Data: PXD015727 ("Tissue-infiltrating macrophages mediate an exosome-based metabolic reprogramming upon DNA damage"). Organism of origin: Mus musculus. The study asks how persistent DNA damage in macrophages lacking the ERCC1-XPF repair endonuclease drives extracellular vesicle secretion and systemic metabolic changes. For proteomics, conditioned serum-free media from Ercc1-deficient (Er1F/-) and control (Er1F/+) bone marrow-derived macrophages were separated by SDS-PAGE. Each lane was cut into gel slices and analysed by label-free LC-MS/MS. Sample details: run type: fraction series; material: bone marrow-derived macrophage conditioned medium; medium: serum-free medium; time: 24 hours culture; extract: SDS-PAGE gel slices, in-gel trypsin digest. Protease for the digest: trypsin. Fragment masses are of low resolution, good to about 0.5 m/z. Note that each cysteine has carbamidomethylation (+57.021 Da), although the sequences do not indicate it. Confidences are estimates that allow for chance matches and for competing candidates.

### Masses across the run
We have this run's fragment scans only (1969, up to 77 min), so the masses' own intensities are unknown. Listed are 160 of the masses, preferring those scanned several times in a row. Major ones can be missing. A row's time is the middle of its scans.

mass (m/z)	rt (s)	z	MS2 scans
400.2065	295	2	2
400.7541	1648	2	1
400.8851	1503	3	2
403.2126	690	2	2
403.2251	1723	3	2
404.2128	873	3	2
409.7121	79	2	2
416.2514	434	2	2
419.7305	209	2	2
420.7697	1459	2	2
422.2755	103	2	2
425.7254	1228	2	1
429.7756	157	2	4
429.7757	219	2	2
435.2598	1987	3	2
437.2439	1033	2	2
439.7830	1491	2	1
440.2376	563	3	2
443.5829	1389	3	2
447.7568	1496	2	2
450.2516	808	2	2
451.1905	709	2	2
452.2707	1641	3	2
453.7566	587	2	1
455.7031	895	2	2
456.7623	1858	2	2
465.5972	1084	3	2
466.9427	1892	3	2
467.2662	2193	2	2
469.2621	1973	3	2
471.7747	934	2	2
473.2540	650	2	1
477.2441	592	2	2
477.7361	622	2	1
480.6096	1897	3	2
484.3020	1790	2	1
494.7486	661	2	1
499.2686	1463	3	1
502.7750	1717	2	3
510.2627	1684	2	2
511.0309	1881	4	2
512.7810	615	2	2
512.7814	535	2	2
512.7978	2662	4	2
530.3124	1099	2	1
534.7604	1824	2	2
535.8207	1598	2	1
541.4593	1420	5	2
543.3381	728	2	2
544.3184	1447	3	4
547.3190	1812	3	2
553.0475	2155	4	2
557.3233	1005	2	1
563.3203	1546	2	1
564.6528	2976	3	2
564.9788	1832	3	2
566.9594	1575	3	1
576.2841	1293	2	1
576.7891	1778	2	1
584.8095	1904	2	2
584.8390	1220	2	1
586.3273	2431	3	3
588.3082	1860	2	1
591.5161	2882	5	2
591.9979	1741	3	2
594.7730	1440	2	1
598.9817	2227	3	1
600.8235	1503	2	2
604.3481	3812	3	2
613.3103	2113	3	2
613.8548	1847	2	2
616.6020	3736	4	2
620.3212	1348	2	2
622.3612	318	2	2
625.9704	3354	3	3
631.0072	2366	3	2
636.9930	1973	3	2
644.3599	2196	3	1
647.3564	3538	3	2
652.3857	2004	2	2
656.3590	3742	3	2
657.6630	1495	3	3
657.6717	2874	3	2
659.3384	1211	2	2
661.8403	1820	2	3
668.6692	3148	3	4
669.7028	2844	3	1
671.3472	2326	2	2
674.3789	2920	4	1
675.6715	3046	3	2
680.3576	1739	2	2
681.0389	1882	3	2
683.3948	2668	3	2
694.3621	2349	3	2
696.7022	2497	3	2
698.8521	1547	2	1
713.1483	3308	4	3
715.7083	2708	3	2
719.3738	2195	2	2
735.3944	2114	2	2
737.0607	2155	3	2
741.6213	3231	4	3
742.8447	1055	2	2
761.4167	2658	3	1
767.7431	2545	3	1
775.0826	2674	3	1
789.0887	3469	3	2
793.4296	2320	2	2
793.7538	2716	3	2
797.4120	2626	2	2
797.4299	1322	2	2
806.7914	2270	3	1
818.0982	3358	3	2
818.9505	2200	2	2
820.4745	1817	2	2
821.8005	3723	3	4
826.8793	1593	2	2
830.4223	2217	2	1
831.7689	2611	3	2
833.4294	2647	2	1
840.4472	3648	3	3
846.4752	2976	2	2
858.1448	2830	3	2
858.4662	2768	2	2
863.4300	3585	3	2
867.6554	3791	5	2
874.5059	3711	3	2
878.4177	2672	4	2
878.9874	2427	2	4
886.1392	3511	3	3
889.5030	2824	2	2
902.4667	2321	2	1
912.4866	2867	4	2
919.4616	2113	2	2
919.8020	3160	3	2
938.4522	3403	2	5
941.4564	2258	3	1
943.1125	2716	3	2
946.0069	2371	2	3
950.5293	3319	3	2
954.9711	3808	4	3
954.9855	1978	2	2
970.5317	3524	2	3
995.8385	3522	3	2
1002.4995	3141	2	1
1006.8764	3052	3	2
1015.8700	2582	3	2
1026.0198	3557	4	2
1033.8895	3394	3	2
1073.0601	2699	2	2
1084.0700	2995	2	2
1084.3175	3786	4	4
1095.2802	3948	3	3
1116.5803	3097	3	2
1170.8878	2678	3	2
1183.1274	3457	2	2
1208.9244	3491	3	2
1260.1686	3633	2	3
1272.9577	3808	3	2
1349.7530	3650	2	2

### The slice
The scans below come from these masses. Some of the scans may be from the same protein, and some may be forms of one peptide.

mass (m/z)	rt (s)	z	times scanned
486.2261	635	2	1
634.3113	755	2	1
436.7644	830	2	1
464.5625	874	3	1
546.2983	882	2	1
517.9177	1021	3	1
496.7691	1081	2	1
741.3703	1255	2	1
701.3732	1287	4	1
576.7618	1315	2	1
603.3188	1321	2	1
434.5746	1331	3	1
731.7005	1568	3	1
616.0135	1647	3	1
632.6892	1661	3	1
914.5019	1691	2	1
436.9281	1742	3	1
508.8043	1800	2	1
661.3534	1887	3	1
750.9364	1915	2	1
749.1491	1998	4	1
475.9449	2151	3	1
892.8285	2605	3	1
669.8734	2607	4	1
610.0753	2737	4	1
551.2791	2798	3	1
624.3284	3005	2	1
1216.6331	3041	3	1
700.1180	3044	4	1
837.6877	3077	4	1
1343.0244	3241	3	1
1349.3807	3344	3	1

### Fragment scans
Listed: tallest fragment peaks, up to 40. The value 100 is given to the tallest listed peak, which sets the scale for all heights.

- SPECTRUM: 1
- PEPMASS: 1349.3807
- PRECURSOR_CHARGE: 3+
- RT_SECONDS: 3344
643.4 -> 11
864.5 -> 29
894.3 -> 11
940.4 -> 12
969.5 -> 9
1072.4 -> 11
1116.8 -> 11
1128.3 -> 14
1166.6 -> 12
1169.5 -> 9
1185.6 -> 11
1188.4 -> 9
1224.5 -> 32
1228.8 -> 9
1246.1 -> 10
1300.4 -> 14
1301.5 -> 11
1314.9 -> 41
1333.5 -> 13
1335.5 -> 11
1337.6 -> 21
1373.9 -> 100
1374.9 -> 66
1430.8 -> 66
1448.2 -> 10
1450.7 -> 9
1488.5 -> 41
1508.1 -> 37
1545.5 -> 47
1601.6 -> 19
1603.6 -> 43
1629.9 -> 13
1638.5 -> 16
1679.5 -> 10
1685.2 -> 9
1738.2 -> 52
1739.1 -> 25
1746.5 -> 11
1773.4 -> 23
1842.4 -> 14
Possible sequences: {"QFLLAAEAIDDIPFGITSNSGVFSKYQLDKDGVVLFK": 0.60, "other": 0.40}
Source protein: Protein disulfide-isomerase (P4hb, P09103), if the peptide is right
Fragment matches:
y15^2+: 894.3
y21^2+: 1166.6
y25^2+: 1373.9
y28^2+: 1545.5
b9-NH3: 940.4
b11-H2O: 1169.5
b27-H2O^2+: 1448.2
b15 or y29^2+: 1601.6

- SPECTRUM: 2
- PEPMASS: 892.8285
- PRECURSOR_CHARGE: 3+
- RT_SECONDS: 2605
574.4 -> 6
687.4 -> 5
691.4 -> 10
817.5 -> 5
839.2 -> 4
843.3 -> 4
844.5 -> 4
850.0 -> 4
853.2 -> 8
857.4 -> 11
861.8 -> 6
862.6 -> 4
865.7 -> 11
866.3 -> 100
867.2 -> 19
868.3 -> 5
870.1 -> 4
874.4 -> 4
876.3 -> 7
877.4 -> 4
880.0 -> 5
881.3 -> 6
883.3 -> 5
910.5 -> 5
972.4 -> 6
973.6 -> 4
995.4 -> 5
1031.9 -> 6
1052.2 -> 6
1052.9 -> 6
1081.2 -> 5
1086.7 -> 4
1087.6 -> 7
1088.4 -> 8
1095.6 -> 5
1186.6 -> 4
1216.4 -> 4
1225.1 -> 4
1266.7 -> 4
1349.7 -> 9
Possible sequences: {"NICKVVEVGSKIYVDDGLISLQVK": 0.99}
Source protein: Pyruvate kinase PKM (Pkm, P52480)
Fragment matches:
y5: 574.4
y6: 687.4
y8: 857.4
y10: 1087.6
y11: 1186.6
y12: 1349.7
y20^2+: 1081.2
y22^2+: 1225.1
b7: 843.3
b15^2+: 853.2
b16^2+: 910.5
b18^2+: 995.4
b19^2+: 1052.2
b20^2+: 1095.6

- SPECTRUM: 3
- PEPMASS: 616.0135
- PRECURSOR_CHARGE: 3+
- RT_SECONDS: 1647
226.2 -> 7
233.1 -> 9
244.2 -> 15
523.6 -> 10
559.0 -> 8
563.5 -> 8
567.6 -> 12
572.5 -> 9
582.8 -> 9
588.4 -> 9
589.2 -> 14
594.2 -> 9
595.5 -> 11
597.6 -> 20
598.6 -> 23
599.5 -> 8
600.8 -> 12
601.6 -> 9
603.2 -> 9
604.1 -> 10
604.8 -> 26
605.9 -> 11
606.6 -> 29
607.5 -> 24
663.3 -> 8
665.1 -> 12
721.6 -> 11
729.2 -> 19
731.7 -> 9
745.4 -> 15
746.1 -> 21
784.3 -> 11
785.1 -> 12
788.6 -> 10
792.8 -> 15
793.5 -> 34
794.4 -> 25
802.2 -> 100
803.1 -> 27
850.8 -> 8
Possible sequences: {"FLEKKYASSANLHLPK": 0.99}
Source protein: Alpha-1-antiproteinase (SERPINA1, P34955, Bos taurus), a common contaminant
Fragment matches:
y2: 244.2
y6: 721.6
y12^2+: 665.1
y13^2+: 729.2
y14^2+: 793.5
b10^2+: 563.5
b14^2+: 802.2
b15^2+: 850.8
y2-H2O: 226.2

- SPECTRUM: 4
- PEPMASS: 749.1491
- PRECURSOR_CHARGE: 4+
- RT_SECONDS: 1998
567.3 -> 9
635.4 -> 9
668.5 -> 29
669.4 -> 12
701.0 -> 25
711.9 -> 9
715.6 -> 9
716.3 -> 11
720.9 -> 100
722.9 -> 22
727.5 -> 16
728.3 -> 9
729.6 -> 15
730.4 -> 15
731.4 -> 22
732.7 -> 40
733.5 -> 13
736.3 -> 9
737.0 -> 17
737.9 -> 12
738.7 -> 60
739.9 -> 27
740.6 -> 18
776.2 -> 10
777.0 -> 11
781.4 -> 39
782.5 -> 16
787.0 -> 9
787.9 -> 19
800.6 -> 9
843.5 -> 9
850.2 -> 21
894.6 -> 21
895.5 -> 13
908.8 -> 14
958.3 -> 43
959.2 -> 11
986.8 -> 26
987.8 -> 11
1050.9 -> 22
Possible sequences: {"DRPHEGTRPVHAVFVSEGKILTTGFSR": 0.90}
Source protein: Coronin-1A (Coro1a, O89053)
Fragment matches:
y5: 567.3
y6: 668.5
y7: 781.4
y8: 894.6
b5: 635.4
b14^2+: 800.6
b15^2+: 850.2
b17^2+: 958.3
b18^2+: 986.8
b19^2+: 1050.9
b20^3+: 738.7
y6 13C: 669.4
y7 13C: 782.5
y8 13C: 895.5

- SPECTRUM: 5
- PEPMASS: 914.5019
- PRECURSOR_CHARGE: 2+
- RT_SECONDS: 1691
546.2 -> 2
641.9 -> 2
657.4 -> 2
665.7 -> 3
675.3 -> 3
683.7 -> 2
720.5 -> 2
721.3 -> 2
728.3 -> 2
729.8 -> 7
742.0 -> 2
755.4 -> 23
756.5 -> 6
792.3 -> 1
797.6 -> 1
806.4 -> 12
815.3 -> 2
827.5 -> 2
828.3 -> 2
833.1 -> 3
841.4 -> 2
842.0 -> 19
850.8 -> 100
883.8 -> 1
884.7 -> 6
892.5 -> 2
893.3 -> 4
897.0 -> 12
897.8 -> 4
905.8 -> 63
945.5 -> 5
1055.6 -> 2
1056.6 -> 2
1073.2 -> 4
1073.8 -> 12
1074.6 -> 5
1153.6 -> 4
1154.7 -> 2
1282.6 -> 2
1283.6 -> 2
Possible sequences: {"LQERLDRLEETVQAK": 0.99}
Source protein: Coronin-1A (Coro1a, O89053)
Fragment matches:
y5: 546.2
y6: 675.3
b6: 755.4
b9: 1153.6
b10^2+: 641.9
b13^2+: 806.4
b14^2+: 841.4
y12-H2O^2+: 720.5
b7-H2O: 893.3
parent-H2O^2+: 905.8
b6 13C: 756.5
b9 13C: 1154.7

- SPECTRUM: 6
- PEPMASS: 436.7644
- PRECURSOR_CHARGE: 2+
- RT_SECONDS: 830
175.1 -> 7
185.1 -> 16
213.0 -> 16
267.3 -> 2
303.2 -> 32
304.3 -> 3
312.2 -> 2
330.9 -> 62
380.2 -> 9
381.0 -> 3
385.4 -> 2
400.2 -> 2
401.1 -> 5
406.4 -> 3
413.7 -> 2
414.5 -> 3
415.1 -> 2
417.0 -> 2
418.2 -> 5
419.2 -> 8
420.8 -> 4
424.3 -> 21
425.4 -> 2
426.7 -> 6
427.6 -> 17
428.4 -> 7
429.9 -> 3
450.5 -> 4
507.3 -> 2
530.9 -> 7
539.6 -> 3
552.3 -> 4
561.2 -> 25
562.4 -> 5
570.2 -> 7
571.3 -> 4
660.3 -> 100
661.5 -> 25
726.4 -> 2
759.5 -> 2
Possible sequences: {"LVVEEKR": 0.99}
Source protein: Properdin (Cfp, P11680)
Fragment matches:
y1: 175.1
y2: 303.2
y4: 561.2
y5: 660.3
y5^2+: 330.9
y6: 759.5
y6^2+: 380.2
b2: 213.0
b3: 312.2
b5: 570.2
y3-NH3: 415.1
b5-H2O: 552.3
a2: 185.1
parent-H2O^2+: 427.6
y4 13C: 562.4
b5 13C: 571.3
y5 13C: 661.5

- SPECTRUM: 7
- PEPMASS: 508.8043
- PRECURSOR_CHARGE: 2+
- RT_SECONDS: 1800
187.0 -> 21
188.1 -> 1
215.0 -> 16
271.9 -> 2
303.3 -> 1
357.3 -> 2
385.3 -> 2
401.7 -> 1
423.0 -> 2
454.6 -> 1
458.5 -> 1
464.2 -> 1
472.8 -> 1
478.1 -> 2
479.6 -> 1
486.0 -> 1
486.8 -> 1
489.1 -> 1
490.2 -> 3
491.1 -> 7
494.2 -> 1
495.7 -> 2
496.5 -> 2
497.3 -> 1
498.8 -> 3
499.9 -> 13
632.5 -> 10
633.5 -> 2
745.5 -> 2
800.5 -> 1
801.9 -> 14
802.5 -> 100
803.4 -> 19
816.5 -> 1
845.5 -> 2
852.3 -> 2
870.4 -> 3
Possible sequences: {"TIGLETVGVK": 0.99}
Source protein: Thioredoxin reductase 1, cytoplasmic (Txnrd1, Q9JMH6)
Fragment matches:
y6: 632.5
y7: 745.5
y8: 802.5
b2: 215.0
b9: 870.4
a2: 187.0
a4: 357.3
parent-H2O^2+: 499.9
y6 13C: 633.5
y8 13C: 803.4

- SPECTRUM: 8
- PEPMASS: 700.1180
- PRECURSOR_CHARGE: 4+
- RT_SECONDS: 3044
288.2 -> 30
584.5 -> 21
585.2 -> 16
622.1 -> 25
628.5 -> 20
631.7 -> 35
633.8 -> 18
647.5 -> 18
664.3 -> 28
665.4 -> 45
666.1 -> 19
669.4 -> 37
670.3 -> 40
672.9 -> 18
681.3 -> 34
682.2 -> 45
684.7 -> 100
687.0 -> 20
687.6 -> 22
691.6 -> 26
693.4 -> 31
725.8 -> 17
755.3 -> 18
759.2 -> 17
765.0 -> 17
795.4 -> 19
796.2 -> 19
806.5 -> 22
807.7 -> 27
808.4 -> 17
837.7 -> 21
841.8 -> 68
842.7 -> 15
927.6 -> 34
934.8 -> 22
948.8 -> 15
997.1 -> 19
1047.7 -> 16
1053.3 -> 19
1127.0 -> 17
Possible sequences: {"M[Oxidation]QHLIAREAEAAIYHLQLFEELR": 0.99}
Source protein: Pyruvate kinase PKM (Pkm, P52480)
Fragment matches:
y2: 288.2
y5: 693.4
y6: 806.5
y7: 934.8
y8: 1047.7
y21^3+: 841.8
b11^2+: 633.8
b12^2+: 669.4
b13^2+: 725.8
b14^2+: 807.7
b18^2+: 1053.3
b19^2+: 1127.0
b21^3+: 837.7

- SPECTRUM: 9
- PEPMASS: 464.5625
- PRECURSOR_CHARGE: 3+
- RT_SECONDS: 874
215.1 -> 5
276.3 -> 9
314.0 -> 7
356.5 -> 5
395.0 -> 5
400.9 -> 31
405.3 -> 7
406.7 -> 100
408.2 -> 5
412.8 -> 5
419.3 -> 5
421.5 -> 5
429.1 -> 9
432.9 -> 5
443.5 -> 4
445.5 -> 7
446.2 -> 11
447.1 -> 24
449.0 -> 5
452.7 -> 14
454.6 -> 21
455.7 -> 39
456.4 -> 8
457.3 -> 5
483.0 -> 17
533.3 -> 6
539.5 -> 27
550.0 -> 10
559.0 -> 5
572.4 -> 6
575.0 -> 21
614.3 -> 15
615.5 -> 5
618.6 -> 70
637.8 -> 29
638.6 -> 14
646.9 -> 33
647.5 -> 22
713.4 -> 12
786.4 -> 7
Possible sequences: {"VGSAIRCDQETR": 0.99}
Source protein: UDP-N-acetylhexosamine pyrophosphorylase-like protein 1 (Uap1l1, Q3TW96)
Fragment matches:
y2: 276.3
y3: 405.3
y4: 533.3
y7^2+: 483.0
y8^2+: 539.5
y9^2+: 575.0
y10^2+: 618.6
y11^2+: 646.9
b10^2+: 559.0
y11-H2O^2+: 637.8
b10-H2O^2+: 550.0

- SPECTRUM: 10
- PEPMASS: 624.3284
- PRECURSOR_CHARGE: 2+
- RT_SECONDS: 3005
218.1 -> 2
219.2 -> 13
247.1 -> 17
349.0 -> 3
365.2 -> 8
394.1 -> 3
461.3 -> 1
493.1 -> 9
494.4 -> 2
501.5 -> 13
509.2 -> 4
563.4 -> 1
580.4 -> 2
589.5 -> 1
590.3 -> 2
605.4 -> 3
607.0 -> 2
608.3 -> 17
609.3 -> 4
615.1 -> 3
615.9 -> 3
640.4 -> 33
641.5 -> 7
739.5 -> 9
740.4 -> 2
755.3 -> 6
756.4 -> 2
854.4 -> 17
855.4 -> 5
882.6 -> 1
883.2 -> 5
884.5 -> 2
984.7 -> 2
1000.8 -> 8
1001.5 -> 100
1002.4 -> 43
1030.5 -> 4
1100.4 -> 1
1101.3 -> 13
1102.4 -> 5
Possible sequences: {"FVFDVFQFAK": 0.99}
Source protein: UDP-N-acetylhexosamine pyrophosphorylase-like protein 1 (Uap1l1, Q3TW96)
Fragment matches:
y2: 218.1
y3: 365.2
y4: 493.1
y5: 640.4
y6: 739.5
y7: 854.4
y8: 1001.5
y8^2+: 501.5
b2: 247.1
b3: 394.1
b4: 509.2
b5: 608.3
b6: 755.3
b7: 883.2
b8: 1030.5
b9: 1101.3
b5-H2O: 590.3
a2: 219.2
a5: 580.4
b5 13C: 609.3
y5 13C: 641.5
y6 13C: 740.4
b6 13C: 756.4
y8 13C: 1002.4
b9 13C: 1102.4

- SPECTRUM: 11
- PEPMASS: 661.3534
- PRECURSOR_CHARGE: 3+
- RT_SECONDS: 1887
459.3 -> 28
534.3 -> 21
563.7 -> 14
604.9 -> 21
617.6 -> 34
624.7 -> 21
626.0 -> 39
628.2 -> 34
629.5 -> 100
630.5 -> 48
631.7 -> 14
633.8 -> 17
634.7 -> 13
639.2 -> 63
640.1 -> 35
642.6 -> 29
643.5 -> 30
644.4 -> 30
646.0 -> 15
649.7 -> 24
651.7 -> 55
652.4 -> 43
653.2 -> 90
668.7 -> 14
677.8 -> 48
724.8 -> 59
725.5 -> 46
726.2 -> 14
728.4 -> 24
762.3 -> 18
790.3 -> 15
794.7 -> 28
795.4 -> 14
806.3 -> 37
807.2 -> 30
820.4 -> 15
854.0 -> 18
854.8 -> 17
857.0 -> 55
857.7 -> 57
Possible sequences: {"LGVTYPKGM[Oxidation]YQVGLPSQK": 0.99}
Source protein: UDP-N-acetylhexosamine pyrophosphorylase-like protein 1 (Uap1l1, Q3TW96)
Fragment matches:
y4: 459.3
y6: 629.5
y7: 728.4
y13^2+: 724.8
y14^2+: 806.3
y15^2+: 857.0
b5: 534.3
b11^2+: 628.2
b12^2+: 677.8
b14^2+: 762.3
y6 13C: 630.5

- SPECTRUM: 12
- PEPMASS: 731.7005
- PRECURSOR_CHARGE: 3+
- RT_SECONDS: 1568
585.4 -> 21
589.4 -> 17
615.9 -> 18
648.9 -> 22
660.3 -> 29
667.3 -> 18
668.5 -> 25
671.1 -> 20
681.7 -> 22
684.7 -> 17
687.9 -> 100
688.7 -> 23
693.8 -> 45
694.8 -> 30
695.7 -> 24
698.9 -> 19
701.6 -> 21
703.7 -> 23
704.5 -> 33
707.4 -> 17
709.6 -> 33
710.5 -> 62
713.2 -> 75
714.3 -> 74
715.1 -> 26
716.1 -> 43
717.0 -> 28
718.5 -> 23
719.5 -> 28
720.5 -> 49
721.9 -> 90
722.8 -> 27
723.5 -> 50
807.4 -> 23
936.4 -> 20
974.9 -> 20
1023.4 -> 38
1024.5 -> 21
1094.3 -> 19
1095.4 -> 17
Possible sequences: {"DQKKTQEQLASEM[Oxidation]AELTAR": 0.90}
Source protein: Moesin (Msn, P26041)
Fragment matches:
y5: 589.4
y6: 660.3
y7: 807.4
y8: 936.4
y9: 1023.4
y10: 1094.3
y12^2+: 668.5
b12^2+: 693.8
y9 13C: 1024.5
y10 13C: 1095.4

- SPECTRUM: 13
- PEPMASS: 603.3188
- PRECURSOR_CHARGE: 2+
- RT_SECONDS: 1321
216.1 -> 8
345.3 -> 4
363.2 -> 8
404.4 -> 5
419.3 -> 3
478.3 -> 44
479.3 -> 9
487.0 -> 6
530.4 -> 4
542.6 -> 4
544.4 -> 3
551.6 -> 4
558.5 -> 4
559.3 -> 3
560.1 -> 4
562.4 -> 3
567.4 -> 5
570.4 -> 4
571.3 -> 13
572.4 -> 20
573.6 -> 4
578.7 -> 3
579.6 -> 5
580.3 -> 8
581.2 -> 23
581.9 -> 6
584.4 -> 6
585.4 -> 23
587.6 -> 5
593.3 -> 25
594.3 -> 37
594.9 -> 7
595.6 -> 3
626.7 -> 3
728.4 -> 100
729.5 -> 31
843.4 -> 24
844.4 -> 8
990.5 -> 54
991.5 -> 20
Possible sequences: {"SSFRIHRM[Oxidation]R": 0.85, "other": 0.15}
Source protein: Zinc finger protein basonuclin-2 (Bnc2, Q8BMQ3)
Fragment matches:
y5: 728.4
y3 or b4: 478.3
parent-H2O^2+: 594.3
y5 13C: 729.5

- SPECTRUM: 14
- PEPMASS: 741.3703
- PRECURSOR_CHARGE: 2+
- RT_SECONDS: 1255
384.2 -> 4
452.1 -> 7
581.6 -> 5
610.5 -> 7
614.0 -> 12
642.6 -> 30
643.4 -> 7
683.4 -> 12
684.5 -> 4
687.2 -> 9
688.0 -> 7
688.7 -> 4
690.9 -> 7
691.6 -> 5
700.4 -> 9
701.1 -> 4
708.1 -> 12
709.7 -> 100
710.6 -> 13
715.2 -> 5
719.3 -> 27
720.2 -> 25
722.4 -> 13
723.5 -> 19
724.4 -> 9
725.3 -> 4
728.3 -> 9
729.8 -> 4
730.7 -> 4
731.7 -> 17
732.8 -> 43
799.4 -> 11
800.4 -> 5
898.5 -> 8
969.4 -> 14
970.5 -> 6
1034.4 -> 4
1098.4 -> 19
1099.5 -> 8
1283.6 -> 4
Possible sequences: {"TPGKEAVAM[Oxidation]ESFAK": 0.99}
Source protein: T-complex protein 1 subunit beta (Cct2, P80314)
Fragment matches:
y4: 452.1
y6: 728.3
y7: 799.4
y8: 898.5
y9: 969.4
y10: 1098.4
y11^2+: 614.0
y12: 1283.6
y12^2+: 642.6
y13^2+: 690.9
b4: 384.2
b7: 683.4
parent-H2O^2+: 732.8
b7 13C: 684.5
y7 13C: 800.4
y9 13C: 970.5

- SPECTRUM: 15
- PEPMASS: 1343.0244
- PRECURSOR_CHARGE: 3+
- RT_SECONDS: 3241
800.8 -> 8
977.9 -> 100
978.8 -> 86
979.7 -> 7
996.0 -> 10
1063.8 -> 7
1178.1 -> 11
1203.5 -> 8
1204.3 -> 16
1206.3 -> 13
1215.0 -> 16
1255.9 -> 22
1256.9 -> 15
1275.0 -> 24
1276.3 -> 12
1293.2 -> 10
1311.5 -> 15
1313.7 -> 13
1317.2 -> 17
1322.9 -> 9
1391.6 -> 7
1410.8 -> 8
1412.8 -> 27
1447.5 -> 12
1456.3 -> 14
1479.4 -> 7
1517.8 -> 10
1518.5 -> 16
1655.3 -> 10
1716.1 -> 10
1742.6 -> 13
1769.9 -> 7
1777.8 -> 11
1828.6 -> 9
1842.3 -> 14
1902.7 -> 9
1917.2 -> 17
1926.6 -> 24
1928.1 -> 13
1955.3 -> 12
Possible sequences: {"[Acetyl]-M[Oxidation]M[Oxidation]PTPVILLKEGTDSSQGIPQLVSNISACQVIAEAVR": 0.90}
Source protein: T-complex protein 1 subunit eta (Cct7, P80313)
Fragment matches:
y11: 1203.5
y14: 1517.8
y18: 1955.3
y18^2+: 977.9
y28^2+: 1479.4
b14^2+: 800.8
b17: 1902.7
b22^2+: 1206.3
b23^2+: 1255.9
b27^2+: 1456.3
b33^2+: 1777.8
b34^2+: 1842.3
b27-H2O^2+: 1447.5
b26^2+ or y13-H2O: 1412.8

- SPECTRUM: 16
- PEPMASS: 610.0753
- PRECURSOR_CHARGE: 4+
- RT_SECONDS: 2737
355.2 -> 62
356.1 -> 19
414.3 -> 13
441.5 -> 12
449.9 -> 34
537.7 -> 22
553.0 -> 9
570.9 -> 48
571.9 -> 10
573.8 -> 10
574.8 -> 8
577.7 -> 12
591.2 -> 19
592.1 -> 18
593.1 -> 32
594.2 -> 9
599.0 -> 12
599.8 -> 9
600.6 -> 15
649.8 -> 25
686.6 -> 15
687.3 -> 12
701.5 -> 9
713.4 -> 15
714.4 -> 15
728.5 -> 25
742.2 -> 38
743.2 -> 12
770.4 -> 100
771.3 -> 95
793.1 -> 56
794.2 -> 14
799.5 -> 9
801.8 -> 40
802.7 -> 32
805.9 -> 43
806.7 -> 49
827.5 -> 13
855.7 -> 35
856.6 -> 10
Possible sequences: {"AIKNDSVVAGGGAIEM[Oxidation]ELSKYLR": 0.90}
Source protein: T-complex protein 1 subunit eta (Cct7, P80313)
Fragment matches:
y9^2+: 593.1
y12^2+: 713.4
y13^2+: 742.2
y14^2+: 770.4
y15^2+: 805.9
y16^2+: 855.7
b7: 728.5
b8: 827.5
b8^2+: 414.3
b9^2+: 449.9
b13^2+ or y16^3+: 570.9

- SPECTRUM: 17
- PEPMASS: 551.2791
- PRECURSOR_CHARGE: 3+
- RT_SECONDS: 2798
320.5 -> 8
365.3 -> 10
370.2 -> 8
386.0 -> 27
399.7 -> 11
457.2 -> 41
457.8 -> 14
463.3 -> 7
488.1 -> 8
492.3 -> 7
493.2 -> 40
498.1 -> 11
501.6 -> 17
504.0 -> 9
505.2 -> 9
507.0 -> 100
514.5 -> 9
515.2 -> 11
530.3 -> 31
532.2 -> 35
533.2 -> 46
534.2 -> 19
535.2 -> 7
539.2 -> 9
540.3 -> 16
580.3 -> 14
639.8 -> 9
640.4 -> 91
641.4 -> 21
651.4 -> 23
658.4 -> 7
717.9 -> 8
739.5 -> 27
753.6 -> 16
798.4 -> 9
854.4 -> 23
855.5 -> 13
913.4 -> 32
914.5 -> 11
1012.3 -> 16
Relative to scan 10, this peptide measures about 404.17 Da heavier. The peaks in common include scan 10's y3, y4, y5, y6, y7 and y8^2+. Moved by the same mass: scan 10's b2 to 651.4 (b5 here), b3 to 798.4 (b6 here), b4 to 913.4 (b7 here), b5 to 1012.3 (b8 here).
Possible sequences: {"M[Oxidation]EKFVFDVFQFAK": 0.99}
Source protein: UDP-N-acetylhexosamine pyrophosphorylase-like protein 1 (Uap1l1, Q3TW96)
Fragment matches:
y3: 365.3
y4: 493.2
y5: 640.4
y6: 739.5
y6^2+: 370.2
y7: 854.4
y8^2+: 501.6
b5: 651.4
b6: 798.4
b6^2+: 399.7
b7: 913.4
b7^2+: 457.2
b8: 1012.3
b8^2+: 507.0
b9^2+: 580.3
b11^2+: 717.9
b12^2+: 753.6
y8-H2O^2+: 492.3
y5 13C: 641.4
y7 13C: 855.5
b7 13C: 914.5

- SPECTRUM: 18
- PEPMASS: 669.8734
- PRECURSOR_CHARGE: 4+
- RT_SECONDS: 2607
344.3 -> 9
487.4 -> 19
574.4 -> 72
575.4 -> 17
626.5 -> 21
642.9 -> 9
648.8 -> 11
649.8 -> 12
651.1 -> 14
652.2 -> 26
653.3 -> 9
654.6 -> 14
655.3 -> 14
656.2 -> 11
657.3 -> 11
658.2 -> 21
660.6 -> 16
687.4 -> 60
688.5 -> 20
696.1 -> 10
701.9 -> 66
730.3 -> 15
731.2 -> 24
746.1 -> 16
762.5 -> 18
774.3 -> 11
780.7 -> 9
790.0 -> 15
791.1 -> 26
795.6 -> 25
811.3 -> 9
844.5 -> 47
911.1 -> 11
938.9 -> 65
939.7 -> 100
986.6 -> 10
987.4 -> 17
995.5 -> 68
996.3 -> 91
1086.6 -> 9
The same neutral mass as scan 2, at another charge and at about the same time. The peaks in common include scan 2's b18^2+, y5 and y6.
Possible sequences: {"NICKVVEVGSKIYVDDGLISLQVK": 0.90}
Source protein: Pyruvate kinase PKM (Pkm, P52480)
Fragment matches:
y4: 487.4
y5: 574.4
y6: 687.4
y6^2+: 344.3
b10: 1086.6
b13^2+: 746.1
b14^2+: 795.6
b17^2+: 938.9
b17^3+: 626.5
b18^2+: 995.5
b19^3+: 701.9
b18-H2O^2+: 986.6
y18^3+ or b12-H2O^2+: 655.3
b22^3+ or y22-H2O^3+: 811.3
y5 13C: 575.4
y6 13C: 688.5

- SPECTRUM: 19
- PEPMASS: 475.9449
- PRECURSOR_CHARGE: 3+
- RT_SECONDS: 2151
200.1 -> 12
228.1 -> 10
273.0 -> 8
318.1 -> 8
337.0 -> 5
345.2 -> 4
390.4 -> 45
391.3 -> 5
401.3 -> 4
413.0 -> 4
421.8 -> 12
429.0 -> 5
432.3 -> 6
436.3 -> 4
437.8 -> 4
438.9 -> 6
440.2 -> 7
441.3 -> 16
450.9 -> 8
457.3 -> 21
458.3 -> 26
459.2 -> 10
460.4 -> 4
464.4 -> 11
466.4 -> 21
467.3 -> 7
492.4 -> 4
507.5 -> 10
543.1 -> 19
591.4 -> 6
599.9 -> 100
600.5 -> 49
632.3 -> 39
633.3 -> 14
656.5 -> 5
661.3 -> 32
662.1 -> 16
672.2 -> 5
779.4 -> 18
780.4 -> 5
Possible sequences: {"NLNAIVQKLQER": 0.99}
Source protein: Coronin-1A (Coro1a, O89053)
Fragment matches:
y6^2+: 401.3
y7^2+: 450.9
y8^2+: 507.5
y9^2+: 543.1
y10^2+: 599.9
b2: 228.1
b4: 413.0
b8^2+: 441.3
a2: 200.1

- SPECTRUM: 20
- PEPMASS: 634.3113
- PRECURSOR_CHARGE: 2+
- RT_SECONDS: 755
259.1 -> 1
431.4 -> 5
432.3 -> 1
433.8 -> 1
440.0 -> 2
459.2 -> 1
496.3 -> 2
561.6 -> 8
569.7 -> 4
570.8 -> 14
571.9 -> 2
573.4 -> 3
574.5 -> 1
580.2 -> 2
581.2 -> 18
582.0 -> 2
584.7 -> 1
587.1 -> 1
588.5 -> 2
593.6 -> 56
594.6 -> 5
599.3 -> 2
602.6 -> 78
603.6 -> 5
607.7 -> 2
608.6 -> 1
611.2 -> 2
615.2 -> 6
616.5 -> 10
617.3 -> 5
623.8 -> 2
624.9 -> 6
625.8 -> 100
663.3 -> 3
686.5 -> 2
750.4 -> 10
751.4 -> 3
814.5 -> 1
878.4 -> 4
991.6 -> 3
Possible sequences: {"EM[Oxidation]IKSGM[Oxidation]NVAR": 0.99}
Source protein: Pyruvate kinase PKM (Pkm, P52480)
Fragment matches:
y6: 663.3
y7: 750.4
y8: 878.4
y9: 991.6
y10^2+: 569.7
parent-H2O^2+: 625.8
y7 13C: 751.4

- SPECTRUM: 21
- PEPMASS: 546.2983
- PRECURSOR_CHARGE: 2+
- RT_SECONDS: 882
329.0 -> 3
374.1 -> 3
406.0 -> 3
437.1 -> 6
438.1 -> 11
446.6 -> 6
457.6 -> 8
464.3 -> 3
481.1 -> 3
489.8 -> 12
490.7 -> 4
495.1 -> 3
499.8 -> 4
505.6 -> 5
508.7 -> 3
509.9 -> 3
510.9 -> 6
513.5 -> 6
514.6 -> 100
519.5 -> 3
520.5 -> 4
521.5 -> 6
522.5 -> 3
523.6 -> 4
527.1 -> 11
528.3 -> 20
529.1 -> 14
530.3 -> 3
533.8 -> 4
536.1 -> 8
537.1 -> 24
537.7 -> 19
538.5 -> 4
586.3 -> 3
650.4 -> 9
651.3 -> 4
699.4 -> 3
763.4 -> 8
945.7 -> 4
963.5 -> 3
Possible sequences: {"ISQLEM[Oxidation]ARK": 0.99}
Source protein: Moesin (Msn, P26041)
Fragment matches:
y4: 521.5
y5: 650.4
y6: 763.4
y8^2+: 489.8
b8: 945.7
parent-H2O^2+: 537.1
y5 13C: 651.3

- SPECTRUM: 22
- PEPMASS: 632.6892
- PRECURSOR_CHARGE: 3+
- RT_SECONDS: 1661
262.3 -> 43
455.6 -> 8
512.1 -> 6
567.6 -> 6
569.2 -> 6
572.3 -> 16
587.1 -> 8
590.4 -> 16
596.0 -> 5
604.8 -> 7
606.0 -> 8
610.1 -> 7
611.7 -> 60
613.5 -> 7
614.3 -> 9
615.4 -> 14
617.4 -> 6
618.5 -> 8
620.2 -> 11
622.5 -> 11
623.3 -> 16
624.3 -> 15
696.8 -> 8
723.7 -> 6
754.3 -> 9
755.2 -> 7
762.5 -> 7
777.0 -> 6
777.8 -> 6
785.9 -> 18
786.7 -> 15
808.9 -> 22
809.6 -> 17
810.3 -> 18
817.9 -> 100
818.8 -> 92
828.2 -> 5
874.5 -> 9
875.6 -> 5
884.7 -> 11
Possible sequences: {"KLM[Oxidation]HQAALLGQALKDSR": 0.99}
Source protein: Thioredoxin reductase 1, cytoplasmic (Txnrd1, Q9JMH6)
Fragment matches:
y2: 262.3
y5: 618.5
y8: 874.5
y14^2+: 754.3
y15^2+: 828.2
y16^2+: 884.7
y16^3+: 590.4
b8^2+: 455.6
b9^2+: 512.1
b13^2+: 696.8
b15^2+ or y7: 817.9
y8 13C: 875.6

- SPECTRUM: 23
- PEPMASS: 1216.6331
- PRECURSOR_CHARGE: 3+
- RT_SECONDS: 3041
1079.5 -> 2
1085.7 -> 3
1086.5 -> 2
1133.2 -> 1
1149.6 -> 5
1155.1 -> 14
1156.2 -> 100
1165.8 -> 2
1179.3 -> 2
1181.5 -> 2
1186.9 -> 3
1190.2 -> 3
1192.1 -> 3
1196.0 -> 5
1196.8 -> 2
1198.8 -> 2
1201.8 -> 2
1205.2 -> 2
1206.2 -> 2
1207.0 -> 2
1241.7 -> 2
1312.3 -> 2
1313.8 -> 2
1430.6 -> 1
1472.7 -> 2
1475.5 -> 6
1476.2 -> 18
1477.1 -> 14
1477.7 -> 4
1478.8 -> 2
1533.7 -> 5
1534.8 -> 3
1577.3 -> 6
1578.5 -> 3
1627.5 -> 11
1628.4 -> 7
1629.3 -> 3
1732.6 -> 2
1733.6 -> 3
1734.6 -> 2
Possible sequences: {"LAPITSDPTEAAAVGAVEASFKCCSGAIIVLTKSGR": 0.60, "other": 0.40}
Source protein: Pyruvate kinase PKM (Pkm, P52480), if the peptide is right
Fragment matches:
y12: 1201.8
y22^2+: 1156.2
y29^2+: 1476.2
y32^2+: 1627.5

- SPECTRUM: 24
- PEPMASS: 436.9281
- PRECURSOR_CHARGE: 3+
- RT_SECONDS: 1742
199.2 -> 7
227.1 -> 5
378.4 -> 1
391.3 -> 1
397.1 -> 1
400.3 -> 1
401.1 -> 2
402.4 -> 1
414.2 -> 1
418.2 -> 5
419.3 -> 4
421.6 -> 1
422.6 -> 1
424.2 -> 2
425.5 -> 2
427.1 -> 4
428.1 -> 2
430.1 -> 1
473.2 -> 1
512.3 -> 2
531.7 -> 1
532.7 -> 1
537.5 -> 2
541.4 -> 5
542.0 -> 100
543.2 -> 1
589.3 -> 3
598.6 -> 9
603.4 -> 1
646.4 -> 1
Possible sequences: {"LISQQKVFFAK": 0.90}
Source protein: T-complex protein 1 subunit eta (Cct7, P80313)
Fragment matches:
y9^2+: 542.0
y10^2+: 598.6
b2: 227.1
y10-H2O^2+: 589.3
b4-H2O: 424.2
a2: 199.2

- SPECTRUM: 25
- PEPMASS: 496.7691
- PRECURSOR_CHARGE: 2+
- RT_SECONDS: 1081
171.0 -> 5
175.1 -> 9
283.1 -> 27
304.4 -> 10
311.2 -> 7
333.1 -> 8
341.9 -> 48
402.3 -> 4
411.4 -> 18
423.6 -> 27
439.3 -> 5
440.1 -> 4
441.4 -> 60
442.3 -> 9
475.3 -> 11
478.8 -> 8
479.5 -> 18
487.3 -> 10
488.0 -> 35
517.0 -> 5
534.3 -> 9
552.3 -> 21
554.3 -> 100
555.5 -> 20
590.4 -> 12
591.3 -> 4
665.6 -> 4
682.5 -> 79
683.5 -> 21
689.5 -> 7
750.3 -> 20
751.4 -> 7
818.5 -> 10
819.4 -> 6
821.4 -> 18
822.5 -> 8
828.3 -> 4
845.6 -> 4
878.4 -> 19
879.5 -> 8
Possible sequences: {"FYKLHER": 0.99}
Source protein: Coronin-1A (Coro1a, O89053) (or a close relative)
Fragment matches:
y1: 175.1
y2: 304.4
y3: 441.4
y4: 554.3
y5: 682.5
y5^2+: 341.9
y6: 845.6
y6^2+: 423.6
b2: 311.2
b3: 439.3
b4: 552.3
b5: 689.5
b6: 818.5
b4-H2O: 534.3
a2: 283.1
a3: 411.4
parent-H2O^2+: 488.0
y3 13C: 442.3
y4 13C: 555.5
y5 13C: 683.5
b6 13C: 819.4

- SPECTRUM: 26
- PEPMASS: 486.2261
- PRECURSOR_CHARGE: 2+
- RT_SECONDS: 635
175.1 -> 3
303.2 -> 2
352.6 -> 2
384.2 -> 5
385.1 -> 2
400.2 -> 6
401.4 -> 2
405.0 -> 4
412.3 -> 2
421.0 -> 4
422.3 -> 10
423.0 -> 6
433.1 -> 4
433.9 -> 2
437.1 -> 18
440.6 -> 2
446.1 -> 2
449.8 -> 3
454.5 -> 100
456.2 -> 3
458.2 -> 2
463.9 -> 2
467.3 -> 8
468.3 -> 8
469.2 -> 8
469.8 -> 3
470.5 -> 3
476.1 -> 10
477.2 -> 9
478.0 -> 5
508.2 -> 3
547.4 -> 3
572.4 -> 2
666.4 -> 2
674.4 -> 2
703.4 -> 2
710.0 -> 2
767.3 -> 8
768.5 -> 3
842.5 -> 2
Possible sequences: {"GM[Oxidation]GYM[Oxidation]PKR": 0.90}
Source protein: Coronin-1A (Coro1a, O89053) (or a close relative)
Fragment matches:
y1: 175.1
y3: 400.2
y4: 547.4
y6: 767.3
y6^2+: 384.2

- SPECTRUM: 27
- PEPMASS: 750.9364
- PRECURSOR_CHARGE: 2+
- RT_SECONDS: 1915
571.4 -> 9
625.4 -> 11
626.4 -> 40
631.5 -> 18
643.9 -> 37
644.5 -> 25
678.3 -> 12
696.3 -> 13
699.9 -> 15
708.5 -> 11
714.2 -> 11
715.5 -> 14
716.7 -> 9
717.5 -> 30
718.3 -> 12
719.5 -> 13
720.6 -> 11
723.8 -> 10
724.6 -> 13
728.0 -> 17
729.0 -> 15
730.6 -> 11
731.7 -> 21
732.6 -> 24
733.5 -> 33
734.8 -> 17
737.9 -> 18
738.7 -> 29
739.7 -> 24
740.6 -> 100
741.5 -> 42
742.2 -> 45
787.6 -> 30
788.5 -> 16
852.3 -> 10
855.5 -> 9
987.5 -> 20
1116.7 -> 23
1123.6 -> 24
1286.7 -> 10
Possible sequences: {"TIGLETVGVKINEK": 0.99}
Source protein: Thioredoxin reductase 1, cytoplasmic (Txnrd1, Q9JMH6)
Fragment matches:
y5: 631.5
y6: 730.6
y7: 787.6
y9: 987.5
y10: 1116.7
y12: 1286.7
y12^2+: 643.9
parent-H2O^2+: 742.2
y7 13C: 788.5

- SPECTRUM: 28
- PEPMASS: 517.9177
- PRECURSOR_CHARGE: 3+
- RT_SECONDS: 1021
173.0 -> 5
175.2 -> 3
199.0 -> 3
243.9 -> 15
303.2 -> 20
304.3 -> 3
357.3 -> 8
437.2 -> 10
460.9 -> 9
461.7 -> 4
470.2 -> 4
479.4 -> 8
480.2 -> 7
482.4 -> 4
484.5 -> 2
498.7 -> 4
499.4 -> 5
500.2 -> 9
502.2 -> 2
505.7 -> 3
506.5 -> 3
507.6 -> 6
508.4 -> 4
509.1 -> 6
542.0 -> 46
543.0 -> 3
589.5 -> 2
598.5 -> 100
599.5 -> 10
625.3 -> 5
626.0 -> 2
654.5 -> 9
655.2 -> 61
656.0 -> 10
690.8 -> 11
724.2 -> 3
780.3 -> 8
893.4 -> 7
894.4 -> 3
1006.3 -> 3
Possible sequences: {"DGALICTSCRDKR": 0.99}
Source protein: Coronin-1A (Coro1a, O89053)
Fragment matches:
y1: 175.2
y2: 303.2
y8^2+: 542.0
y9^2+: 598.5
y10^2+: 655.2
y10^3+: 437.2
y11^2+: 690.8
y11^3+: 460.9
b2: 173.0
b3: 243.9
b5: 470.2
b11^2+: 625.3

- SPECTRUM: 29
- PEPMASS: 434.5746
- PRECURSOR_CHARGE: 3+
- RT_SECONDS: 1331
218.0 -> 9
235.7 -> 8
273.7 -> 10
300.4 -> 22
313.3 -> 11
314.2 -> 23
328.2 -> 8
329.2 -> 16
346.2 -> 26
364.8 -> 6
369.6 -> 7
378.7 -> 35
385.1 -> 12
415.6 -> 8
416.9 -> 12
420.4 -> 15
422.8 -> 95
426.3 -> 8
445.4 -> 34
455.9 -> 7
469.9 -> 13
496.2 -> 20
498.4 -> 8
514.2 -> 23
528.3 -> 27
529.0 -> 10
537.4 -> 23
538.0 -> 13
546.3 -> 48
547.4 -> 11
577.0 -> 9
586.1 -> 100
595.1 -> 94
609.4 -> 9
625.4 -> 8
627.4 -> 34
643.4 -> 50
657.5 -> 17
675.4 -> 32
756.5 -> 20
Compared with scan 5, this peptide measures about 526.29 Da lighter. Recurring here: scan 5's y5 and y6. Moved by the same mass, divided by the ion's charge: that scan's b9 to 627.4 (b5 here), b10^2+ to 378.7 (b6^2+ here).
Possible sequences: {"LDRLEETVQAK": 0.99}
Source protein: Coronin-1A (Coro1a, O89053)
Fragment matches:
y2: 218.0
y3: 346.2
y4: 445.4
y5: 546.3
y5^2+: 273.7
y6: 675.4
y9^2+: 537.4
y10^2+: 595.1
b3: 385.1
b4: 498.4
b5: 627.4
b5^2+: 314.2
b6: 756.5
b6^2+: 378.7
y3-H2O: 328.2
b6-H2O^2+: 369.6
b7-H2O^2+: 420.4
b8-H2O^2+: 469.9
y3-NH3 or y6-H2O^2+: 329.2
y5 13C: 547.4

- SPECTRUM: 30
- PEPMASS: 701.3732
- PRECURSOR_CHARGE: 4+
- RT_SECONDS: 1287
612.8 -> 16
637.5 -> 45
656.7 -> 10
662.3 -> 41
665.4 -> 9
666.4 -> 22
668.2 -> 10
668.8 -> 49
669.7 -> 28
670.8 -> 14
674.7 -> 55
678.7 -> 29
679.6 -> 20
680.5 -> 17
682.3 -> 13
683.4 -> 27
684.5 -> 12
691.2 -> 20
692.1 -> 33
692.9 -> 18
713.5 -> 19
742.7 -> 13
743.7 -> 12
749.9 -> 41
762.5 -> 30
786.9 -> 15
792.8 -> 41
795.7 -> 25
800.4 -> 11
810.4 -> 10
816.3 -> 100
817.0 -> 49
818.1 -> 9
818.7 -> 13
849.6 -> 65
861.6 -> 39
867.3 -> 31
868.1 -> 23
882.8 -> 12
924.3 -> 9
Possible sequences: {"GTVVAEKDRPHEGTRPVHAVFVSEGK": 0.99}
Source protein: Coronin-1A (Coro1a, O89053)
Fragment matches:
y6: 666.4
y14^2+: 742.7
y17^2+: 924.3
y22^3+: 816.3
b8: 800.4

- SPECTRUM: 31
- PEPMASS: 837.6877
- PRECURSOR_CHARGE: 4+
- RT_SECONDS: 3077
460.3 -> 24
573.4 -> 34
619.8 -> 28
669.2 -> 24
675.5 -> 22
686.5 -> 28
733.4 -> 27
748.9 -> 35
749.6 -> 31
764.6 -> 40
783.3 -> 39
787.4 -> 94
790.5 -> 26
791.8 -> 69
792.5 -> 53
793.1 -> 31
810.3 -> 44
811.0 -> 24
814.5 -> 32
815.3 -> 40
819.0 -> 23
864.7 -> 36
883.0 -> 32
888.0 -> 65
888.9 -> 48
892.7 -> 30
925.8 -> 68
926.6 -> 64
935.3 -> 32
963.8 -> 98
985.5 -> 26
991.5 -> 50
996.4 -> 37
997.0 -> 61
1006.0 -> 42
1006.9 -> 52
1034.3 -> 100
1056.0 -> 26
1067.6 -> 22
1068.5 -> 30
Possible sequences: {"LAPITSDPTEAAAVGAVEASFKCCSGAIIVLTK": 0.90}
Source protein: Pyruvate kinase PKM (Pkm, P52480)
Fragment matches:
y4: 460.3
y5: 573.4
y6: 686.5
y8: 814.5
y12^2+: 675.5
y16^2+: 892.7
y19^2+: 1006.0
y20^2+: 1056.0
y29^3+: 985.5
b13^2+: 619.8
b16^2+: 733.4
b17^2+: 783.3
b19^2+: 883.0
a11: 1068.5

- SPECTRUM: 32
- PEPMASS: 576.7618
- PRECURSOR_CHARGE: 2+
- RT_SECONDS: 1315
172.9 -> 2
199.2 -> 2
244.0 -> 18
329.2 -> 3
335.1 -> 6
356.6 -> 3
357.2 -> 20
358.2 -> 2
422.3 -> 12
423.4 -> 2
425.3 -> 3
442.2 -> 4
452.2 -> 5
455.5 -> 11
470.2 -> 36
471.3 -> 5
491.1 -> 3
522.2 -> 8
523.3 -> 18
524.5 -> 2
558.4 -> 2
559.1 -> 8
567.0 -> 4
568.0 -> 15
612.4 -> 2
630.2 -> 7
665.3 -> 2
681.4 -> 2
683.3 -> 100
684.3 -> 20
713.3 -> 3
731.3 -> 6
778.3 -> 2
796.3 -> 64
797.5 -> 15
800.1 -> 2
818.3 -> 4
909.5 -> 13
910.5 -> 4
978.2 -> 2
Compared with scan 28, this peptide measures about 399.22 Da lighter. Recurring here: that scan's b3 and b5. Shifted by that mass, divided by the ion's charge: scan 28's y10^2+ to 455.5 (y7^2+ here).
Possible sequences: {"DGALICTSCR": 0.99}
Source protein: Coronin-1A (Coro1a, O89053)
Fragment matches:
y2: 335.1
y3: 422.3
y4: 523.3
y5: 683.3
y6: 796.3
y7: 909.5
y7^2+: 455.5
b3: 244.0
b4: 357.2
b5: 470.2
b6: 630.2
b7: 731.3
b8: 818.3
b9: 978.2
y5-H2O: 665.3
y6-H2O: 778.3
b5-H2O: 452.2
b7-H2O: 713.3
a4: 329.2
a5: 442.2
parent-H2O^2+: 568.0
b4 13C: 358.2
y3 13C: 423.4
b5 13C: 471.3
y4 13C: 524.5
y5 13C: 684.3
y6 13C: 797.5
y7 13C: 910.5

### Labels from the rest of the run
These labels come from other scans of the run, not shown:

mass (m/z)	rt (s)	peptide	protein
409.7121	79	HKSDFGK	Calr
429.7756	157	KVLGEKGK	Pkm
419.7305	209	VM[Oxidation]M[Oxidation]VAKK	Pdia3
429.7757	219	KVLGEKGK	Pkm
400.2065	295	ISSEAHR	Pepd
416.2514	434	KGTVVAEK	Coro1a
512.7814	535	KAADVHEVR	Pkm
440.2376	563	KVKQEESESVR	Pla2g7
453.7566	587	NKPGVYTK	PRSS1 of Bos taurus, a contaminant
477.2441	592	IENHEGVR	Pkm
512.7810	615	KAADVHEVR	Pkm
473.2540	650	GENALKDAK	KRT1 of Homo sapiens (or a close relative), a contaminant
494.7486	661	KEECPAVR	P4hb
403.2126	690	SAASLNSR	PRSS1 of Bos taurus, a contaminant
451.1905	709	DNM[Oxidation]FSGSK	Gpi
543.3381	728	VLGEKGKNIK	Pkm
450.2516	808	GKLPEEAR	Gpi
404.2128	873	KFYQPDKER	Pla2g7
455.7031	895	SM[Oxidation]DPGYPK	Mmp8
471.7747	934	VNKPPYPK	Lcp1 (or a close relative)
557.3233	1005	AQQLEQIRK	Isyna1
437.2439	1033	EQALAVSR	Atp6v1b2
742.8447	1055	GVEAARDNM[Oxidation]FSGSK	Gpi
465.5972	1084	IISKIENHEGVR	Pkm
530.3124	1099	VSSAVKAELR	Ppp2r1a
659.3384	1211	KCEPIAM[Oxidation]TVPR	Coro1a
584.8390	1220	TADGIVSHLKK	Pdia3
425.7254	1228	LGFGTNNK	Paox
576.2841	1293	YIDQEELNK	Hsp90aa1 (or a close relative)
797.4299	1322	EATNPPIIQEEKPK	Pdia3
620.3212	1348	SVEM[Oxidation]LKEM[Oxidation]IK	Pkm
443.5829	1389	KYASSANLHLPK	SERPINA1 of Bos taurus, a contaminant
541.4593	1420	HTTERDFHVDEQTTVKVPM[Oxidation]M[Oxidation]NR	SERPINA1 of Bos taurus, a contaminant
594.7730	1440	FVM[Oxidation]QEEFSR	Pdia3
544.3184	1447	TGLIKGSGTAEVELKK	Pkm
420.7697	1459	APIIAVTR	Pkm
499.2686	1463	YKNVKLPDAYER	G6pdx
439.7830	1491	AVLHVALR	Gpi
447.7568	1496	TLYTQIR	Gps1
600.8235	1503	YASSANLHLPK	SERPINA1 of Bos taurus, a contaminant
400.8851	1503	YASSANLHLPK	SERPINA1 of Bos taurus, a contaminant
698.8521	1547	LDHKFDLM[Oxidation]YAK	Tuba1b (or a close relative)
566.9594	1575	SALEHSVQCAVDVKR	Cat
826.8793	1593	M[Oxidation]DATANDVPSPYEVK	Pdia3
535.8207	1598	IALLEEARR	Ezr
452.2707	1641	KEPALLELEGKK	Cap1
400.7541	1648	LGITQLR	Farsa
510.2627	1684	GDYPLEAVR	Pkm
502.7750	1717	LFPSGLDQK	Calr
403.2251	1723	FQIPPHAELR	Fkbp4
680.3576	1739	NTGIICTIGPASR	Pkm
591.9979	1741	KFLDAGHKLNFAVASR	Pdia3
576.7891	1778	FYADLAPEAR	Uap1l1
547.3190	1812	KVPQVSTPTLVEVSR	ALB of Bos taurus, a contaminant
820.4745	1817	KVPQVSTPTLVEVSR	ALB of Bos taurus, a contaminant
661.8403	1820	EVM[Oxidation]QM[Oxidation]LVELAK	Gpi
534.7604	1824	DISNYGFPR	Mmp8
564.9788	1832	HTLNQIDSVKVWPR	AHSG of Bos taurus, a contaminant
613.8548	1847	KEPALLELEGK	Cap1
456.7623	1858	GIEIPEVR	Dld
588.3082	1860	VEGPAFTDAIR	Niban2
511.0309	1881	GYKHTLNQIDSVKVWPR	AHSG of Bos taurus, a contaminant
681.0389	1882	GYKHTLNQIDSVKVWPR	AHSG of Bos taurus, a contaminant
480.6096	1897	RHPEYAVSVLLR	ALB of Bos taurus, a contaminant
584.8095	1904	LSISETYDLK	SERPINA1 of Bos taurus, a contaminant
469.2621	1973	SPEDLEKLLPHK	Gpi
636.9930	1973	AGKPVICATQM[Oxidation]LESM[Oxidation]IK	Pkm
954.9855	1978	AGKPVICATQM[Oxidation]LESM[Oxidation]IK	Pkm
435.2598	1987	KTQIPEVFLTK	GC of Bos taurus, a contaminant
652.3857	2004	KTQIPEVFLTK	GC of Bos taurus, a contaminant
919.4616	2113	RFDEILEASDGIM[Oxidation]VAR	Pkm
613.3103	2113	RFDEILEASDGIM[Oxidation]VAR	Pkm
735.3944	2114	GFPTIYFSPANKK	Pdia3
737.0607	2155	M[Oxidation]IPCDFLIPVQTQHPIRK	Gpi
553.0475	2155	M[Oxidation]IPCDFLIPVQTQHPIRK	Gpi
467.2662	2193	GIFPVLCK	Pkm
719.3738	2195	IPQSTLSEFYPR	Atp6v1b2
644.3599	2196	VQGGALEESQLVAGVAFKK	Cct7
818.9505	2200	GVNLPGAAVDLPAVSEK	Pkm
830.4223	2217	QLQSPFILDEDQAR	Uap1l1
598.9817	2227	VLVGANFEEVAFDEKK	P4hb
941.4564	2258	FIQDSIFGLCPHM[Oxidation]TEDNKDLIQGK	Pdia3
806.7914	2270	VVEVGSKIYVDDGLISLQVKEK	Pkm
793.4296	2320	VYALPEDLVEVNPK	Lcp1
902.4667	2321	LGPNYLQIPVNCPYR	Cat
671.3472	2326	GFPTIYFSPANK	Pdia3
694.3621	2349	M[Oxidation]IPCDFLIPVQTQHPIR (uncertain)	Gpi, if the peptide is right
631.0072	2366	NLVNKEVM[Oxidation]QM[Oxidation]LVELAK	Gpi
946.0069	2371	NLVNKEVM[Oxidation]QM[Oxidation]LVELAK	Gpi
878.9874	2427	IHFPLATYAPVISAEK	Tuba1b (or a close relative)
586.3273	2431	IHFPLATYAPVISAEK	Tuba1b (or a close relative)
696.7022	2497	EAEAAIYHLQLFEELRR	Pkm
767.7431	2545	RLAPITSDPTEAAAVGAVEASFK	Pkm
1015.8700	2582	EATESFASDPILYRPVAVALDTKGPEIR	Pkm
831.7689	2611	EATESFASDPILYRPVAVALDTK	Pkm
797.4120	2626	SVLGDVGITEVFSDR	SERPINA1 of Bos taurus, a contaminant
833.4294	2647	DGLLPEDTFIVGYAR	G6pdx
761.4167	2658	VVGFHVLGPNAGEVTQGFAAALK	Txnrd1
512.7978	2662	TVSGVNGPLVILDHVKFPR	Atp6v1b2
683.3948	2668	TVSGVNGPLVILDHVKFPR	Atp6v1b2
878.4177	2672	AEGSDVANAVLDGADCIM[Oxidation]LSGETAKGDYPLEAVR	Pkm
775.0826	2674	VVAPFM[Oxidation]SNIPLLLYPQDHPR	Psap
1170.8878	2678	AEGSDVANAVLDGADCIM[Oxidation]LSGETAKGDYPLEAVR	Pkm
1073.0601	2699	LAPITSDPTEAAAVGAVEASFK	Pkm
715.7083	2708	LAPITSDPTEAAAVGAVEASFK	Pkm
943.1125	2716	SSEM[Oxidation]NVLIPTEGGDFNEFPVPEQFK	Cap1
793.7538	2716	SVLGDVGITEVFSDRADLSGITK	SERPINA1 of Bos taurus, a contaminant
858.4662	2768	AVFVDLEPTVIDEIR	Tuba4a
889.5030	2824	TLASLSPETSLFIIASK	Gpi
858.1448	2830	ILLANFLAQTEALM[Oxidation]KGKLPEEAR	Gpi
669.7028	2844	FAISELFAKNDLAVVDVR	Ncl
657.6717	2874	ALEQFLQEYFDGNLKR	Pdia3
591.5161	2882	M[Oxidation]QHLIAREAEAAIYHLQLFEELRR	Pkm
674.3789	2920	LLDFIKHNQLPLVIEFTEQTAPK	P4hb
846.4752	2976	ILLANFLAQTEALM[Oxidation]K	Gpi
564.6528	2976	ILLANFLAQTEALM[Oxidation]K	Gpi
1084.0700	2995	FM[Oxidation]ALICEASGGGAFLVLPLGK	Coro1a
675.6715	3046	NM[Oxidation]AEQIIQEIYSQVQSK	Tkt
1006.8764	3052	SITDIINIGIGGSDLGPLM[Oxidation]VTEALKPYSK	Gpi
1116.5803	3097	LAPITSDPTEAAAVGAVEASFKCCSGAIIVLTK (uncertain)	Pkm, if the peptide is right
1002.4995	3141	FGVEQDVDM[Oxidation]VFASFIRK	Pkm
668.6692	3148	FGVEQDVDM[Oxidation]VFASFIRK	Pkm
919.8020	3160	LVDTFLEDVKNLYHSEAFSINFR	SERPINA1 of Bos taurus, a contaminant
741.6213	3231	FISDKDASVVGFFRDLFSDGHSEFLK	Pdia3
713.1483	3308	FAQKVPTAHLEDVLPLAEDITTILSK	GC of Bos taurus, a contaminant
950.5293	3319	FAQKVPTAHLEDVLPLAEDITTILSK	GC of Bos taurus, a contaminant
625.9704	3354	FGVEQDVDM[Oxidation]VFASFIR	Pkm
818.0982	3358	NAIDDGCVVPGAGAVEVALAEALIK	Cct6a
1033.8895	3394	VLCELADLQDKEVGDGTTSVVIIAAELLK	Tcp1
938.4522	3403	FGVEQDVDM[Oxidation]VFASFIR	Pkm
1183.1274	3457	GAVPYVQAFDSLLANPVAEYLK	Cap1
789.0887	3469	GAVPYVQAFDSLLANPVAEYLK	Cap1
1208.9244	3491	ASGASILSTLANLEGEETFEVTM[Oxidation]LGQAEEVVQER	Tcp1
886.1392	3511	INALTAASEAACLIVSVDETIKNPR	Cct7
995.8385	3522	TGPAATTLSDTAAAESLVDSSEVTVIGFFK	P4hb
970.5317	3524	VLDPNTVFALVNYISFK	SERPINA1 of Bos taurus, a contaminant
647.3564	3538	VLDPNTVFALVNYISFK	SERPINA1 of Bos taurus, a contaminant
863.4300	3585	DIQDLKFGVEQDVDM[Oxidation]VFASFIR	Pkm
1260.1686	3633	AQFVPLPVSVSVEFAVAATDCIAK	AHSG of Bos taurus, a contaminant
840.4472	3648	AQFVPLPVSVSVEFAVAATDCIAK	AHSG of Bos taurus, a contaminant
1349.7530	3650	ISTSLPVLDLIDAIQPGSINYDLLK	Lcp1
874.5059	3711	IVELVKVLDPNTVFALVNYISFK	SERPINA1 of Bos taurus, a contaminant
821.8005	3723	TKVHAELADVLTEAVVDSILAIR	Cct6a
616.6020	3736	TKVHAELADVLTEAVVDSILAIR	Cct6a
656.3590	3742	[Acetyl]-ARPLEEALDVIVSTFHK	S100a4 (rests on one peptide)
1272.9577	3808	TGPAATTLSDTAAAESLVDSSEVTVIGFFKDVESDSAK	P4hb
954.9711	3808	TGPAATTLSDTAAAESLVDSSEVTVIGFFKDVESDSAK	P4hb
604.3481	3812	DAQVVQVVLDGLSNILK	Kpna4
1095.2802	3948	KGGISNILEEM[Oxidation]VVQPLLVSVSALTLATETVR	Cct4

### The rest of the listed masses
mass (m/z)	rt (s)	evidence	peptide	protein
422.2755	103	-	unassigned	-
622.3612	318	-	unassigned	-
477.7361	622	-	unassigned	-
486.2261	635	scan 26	GM[Oxidation]GYM[Oxidation]PKR	Coro1a (or a close relative)
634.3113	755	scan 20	EM[Oxidation]IKSGM[Oxidation]NVAR	Pkm
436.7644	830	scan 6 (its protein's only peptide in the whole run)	LVVEEKR	Cfp (rests on one peptide)
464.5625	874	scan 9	VGSAIRCDQETR	Uap1l1
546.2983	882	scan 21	ISQLEM[Oxidation]ARK	Msn
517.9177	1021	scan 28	DGALICTSCRDKR	Coro1a
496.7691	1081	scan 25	FYKLHER	Coro1a (or a close relative)
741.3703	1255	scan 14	TPGKEAVAM[Oxidation]ESFAK	Cct2
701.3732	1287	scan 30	GTVVAEKDRPHEGTRPVHAVFVSEGK	Coro1a
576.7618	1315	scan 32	DGALICTSCR	Coro1a
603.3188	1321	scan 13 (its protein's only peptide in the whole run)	SSFRIHRM[Oxidation]R	Bnc2 (rests on one peptide)
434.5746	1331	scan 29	LDRLEETVQAK	Coro1a
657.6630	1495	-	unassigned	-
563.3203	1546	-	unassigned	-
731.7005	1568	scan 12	DQKKTQEQLASEM[Oxidation]AELTAR	Msn
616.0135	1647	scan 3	FLEKKYASSANLHLPK	SERPINA1 of Bos taurus, a contaminant
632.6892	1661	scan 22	KLM[Oxidation]HQAALLGQALKDSR	Txnrd1
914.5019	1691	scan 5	LQERLDRLEETVQAK	Coro1a
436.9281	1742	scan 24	LISQQKVFFAK	Cct7
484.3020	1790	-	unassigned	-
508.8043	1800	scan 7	TIGLETVGVK	Txnrd1
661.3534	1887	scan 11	LGVTYPKGM[Oxidation]YQVGLPSQK	Uap1l1
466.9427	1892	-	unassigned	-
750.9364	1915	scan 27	TIGLETVGVKINEK	Txnrd1
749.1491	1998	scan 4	DRPHEGTRPVHAVFVSEGKILTTGFSR	Coro1a
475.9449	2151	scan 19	NLNAIVQKLQER	Coro1a
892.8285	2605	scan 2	NICKVVEVGSKIYVDDGLISLQVK	Pkm
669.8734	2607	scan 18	NICKVVEVGSKIYVDDGLISLQVK	Pkm
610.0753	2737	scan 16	AIKNDSVVAGGGAIEM[Oxidation]ELSKYLR	Cct7
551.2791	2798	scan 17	M[Oxidation]EKFVFDVFQFAK	Uap1l1
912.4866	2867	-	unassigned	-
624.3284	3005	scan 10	FVFDVFQFAK	Uap1l1
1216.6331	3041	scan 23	LAPITSDPTEAAAVGAVEASFKCCSGAIIVLTKSGR (uncertain)	Pkm, if the peptide is right
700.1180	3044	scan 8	M[Oxidation]QHLIAREAEAAIYHLQLFEELR	Pkm
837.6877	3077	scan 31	LAPITSDPTEAAAVGAVEASFKCCSGAIIVLTK	Pkm
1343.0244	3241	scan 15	[Acetyl]-M[Oxidation]M[Oxidation]PTPVILLKEGTDSSQGIPQLVSNISACQVIAEAVR	Cct7
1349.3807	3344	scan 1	QFLLAAEAIDDIPFGITSNSGVFSKYQLDKDGVVLFK (uncertain)	P4hb, if the peptide is right
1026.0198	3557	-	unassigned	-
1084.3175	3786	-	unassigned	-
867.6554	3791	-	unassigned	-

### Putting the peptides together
- Scans 2, 8, 18, 20 and 31: 4 peptides of Pyruvate kinase PKM (Pkm, P52480). These scans cover residues 63-73, 163-186, 377-399 and 401-433 of its 531 residues. Scan 23 may belong here too.
- Scans 4, 5, 19, 25, 26, 28, 29, 30 and 32: 9 peptides of Coronin-1A (Coro1a, O89053). These scans cover residues 187-199, 208-241, 318-325, 337-343 and 439-461 of its 461 residues. 2 of the peptides could also come from a close relative.
- Scans 7, 22 and 27: 3 peptides of Thioredoxin reductase 1, cytoplasmic (Txnrd1, Q9JMH6). These scans cover residues 182-198 and 413-426 of its 613 residues.
- Scans 9, 10, 11 and 17: 4 peptides of UDP-N-acetylhexosamine pyrophosphorylase-like protein 1 (Uap1l1, Q3TW96). These scans cover residues 79-90, 119-136 and 381-393 of its 507 residues.
- Scans 12 and 21: 2 peptides of Moesin (Msn, P26041). These scans cover residues 409-436 of its 577 residues.
- Scans 15, 16 and 24: 3 peptides of T-complex protein 1 subunit eta (Cct7, P80313). These scans cover residues 1-37, 167-177 and 399-421 of its 544 residues.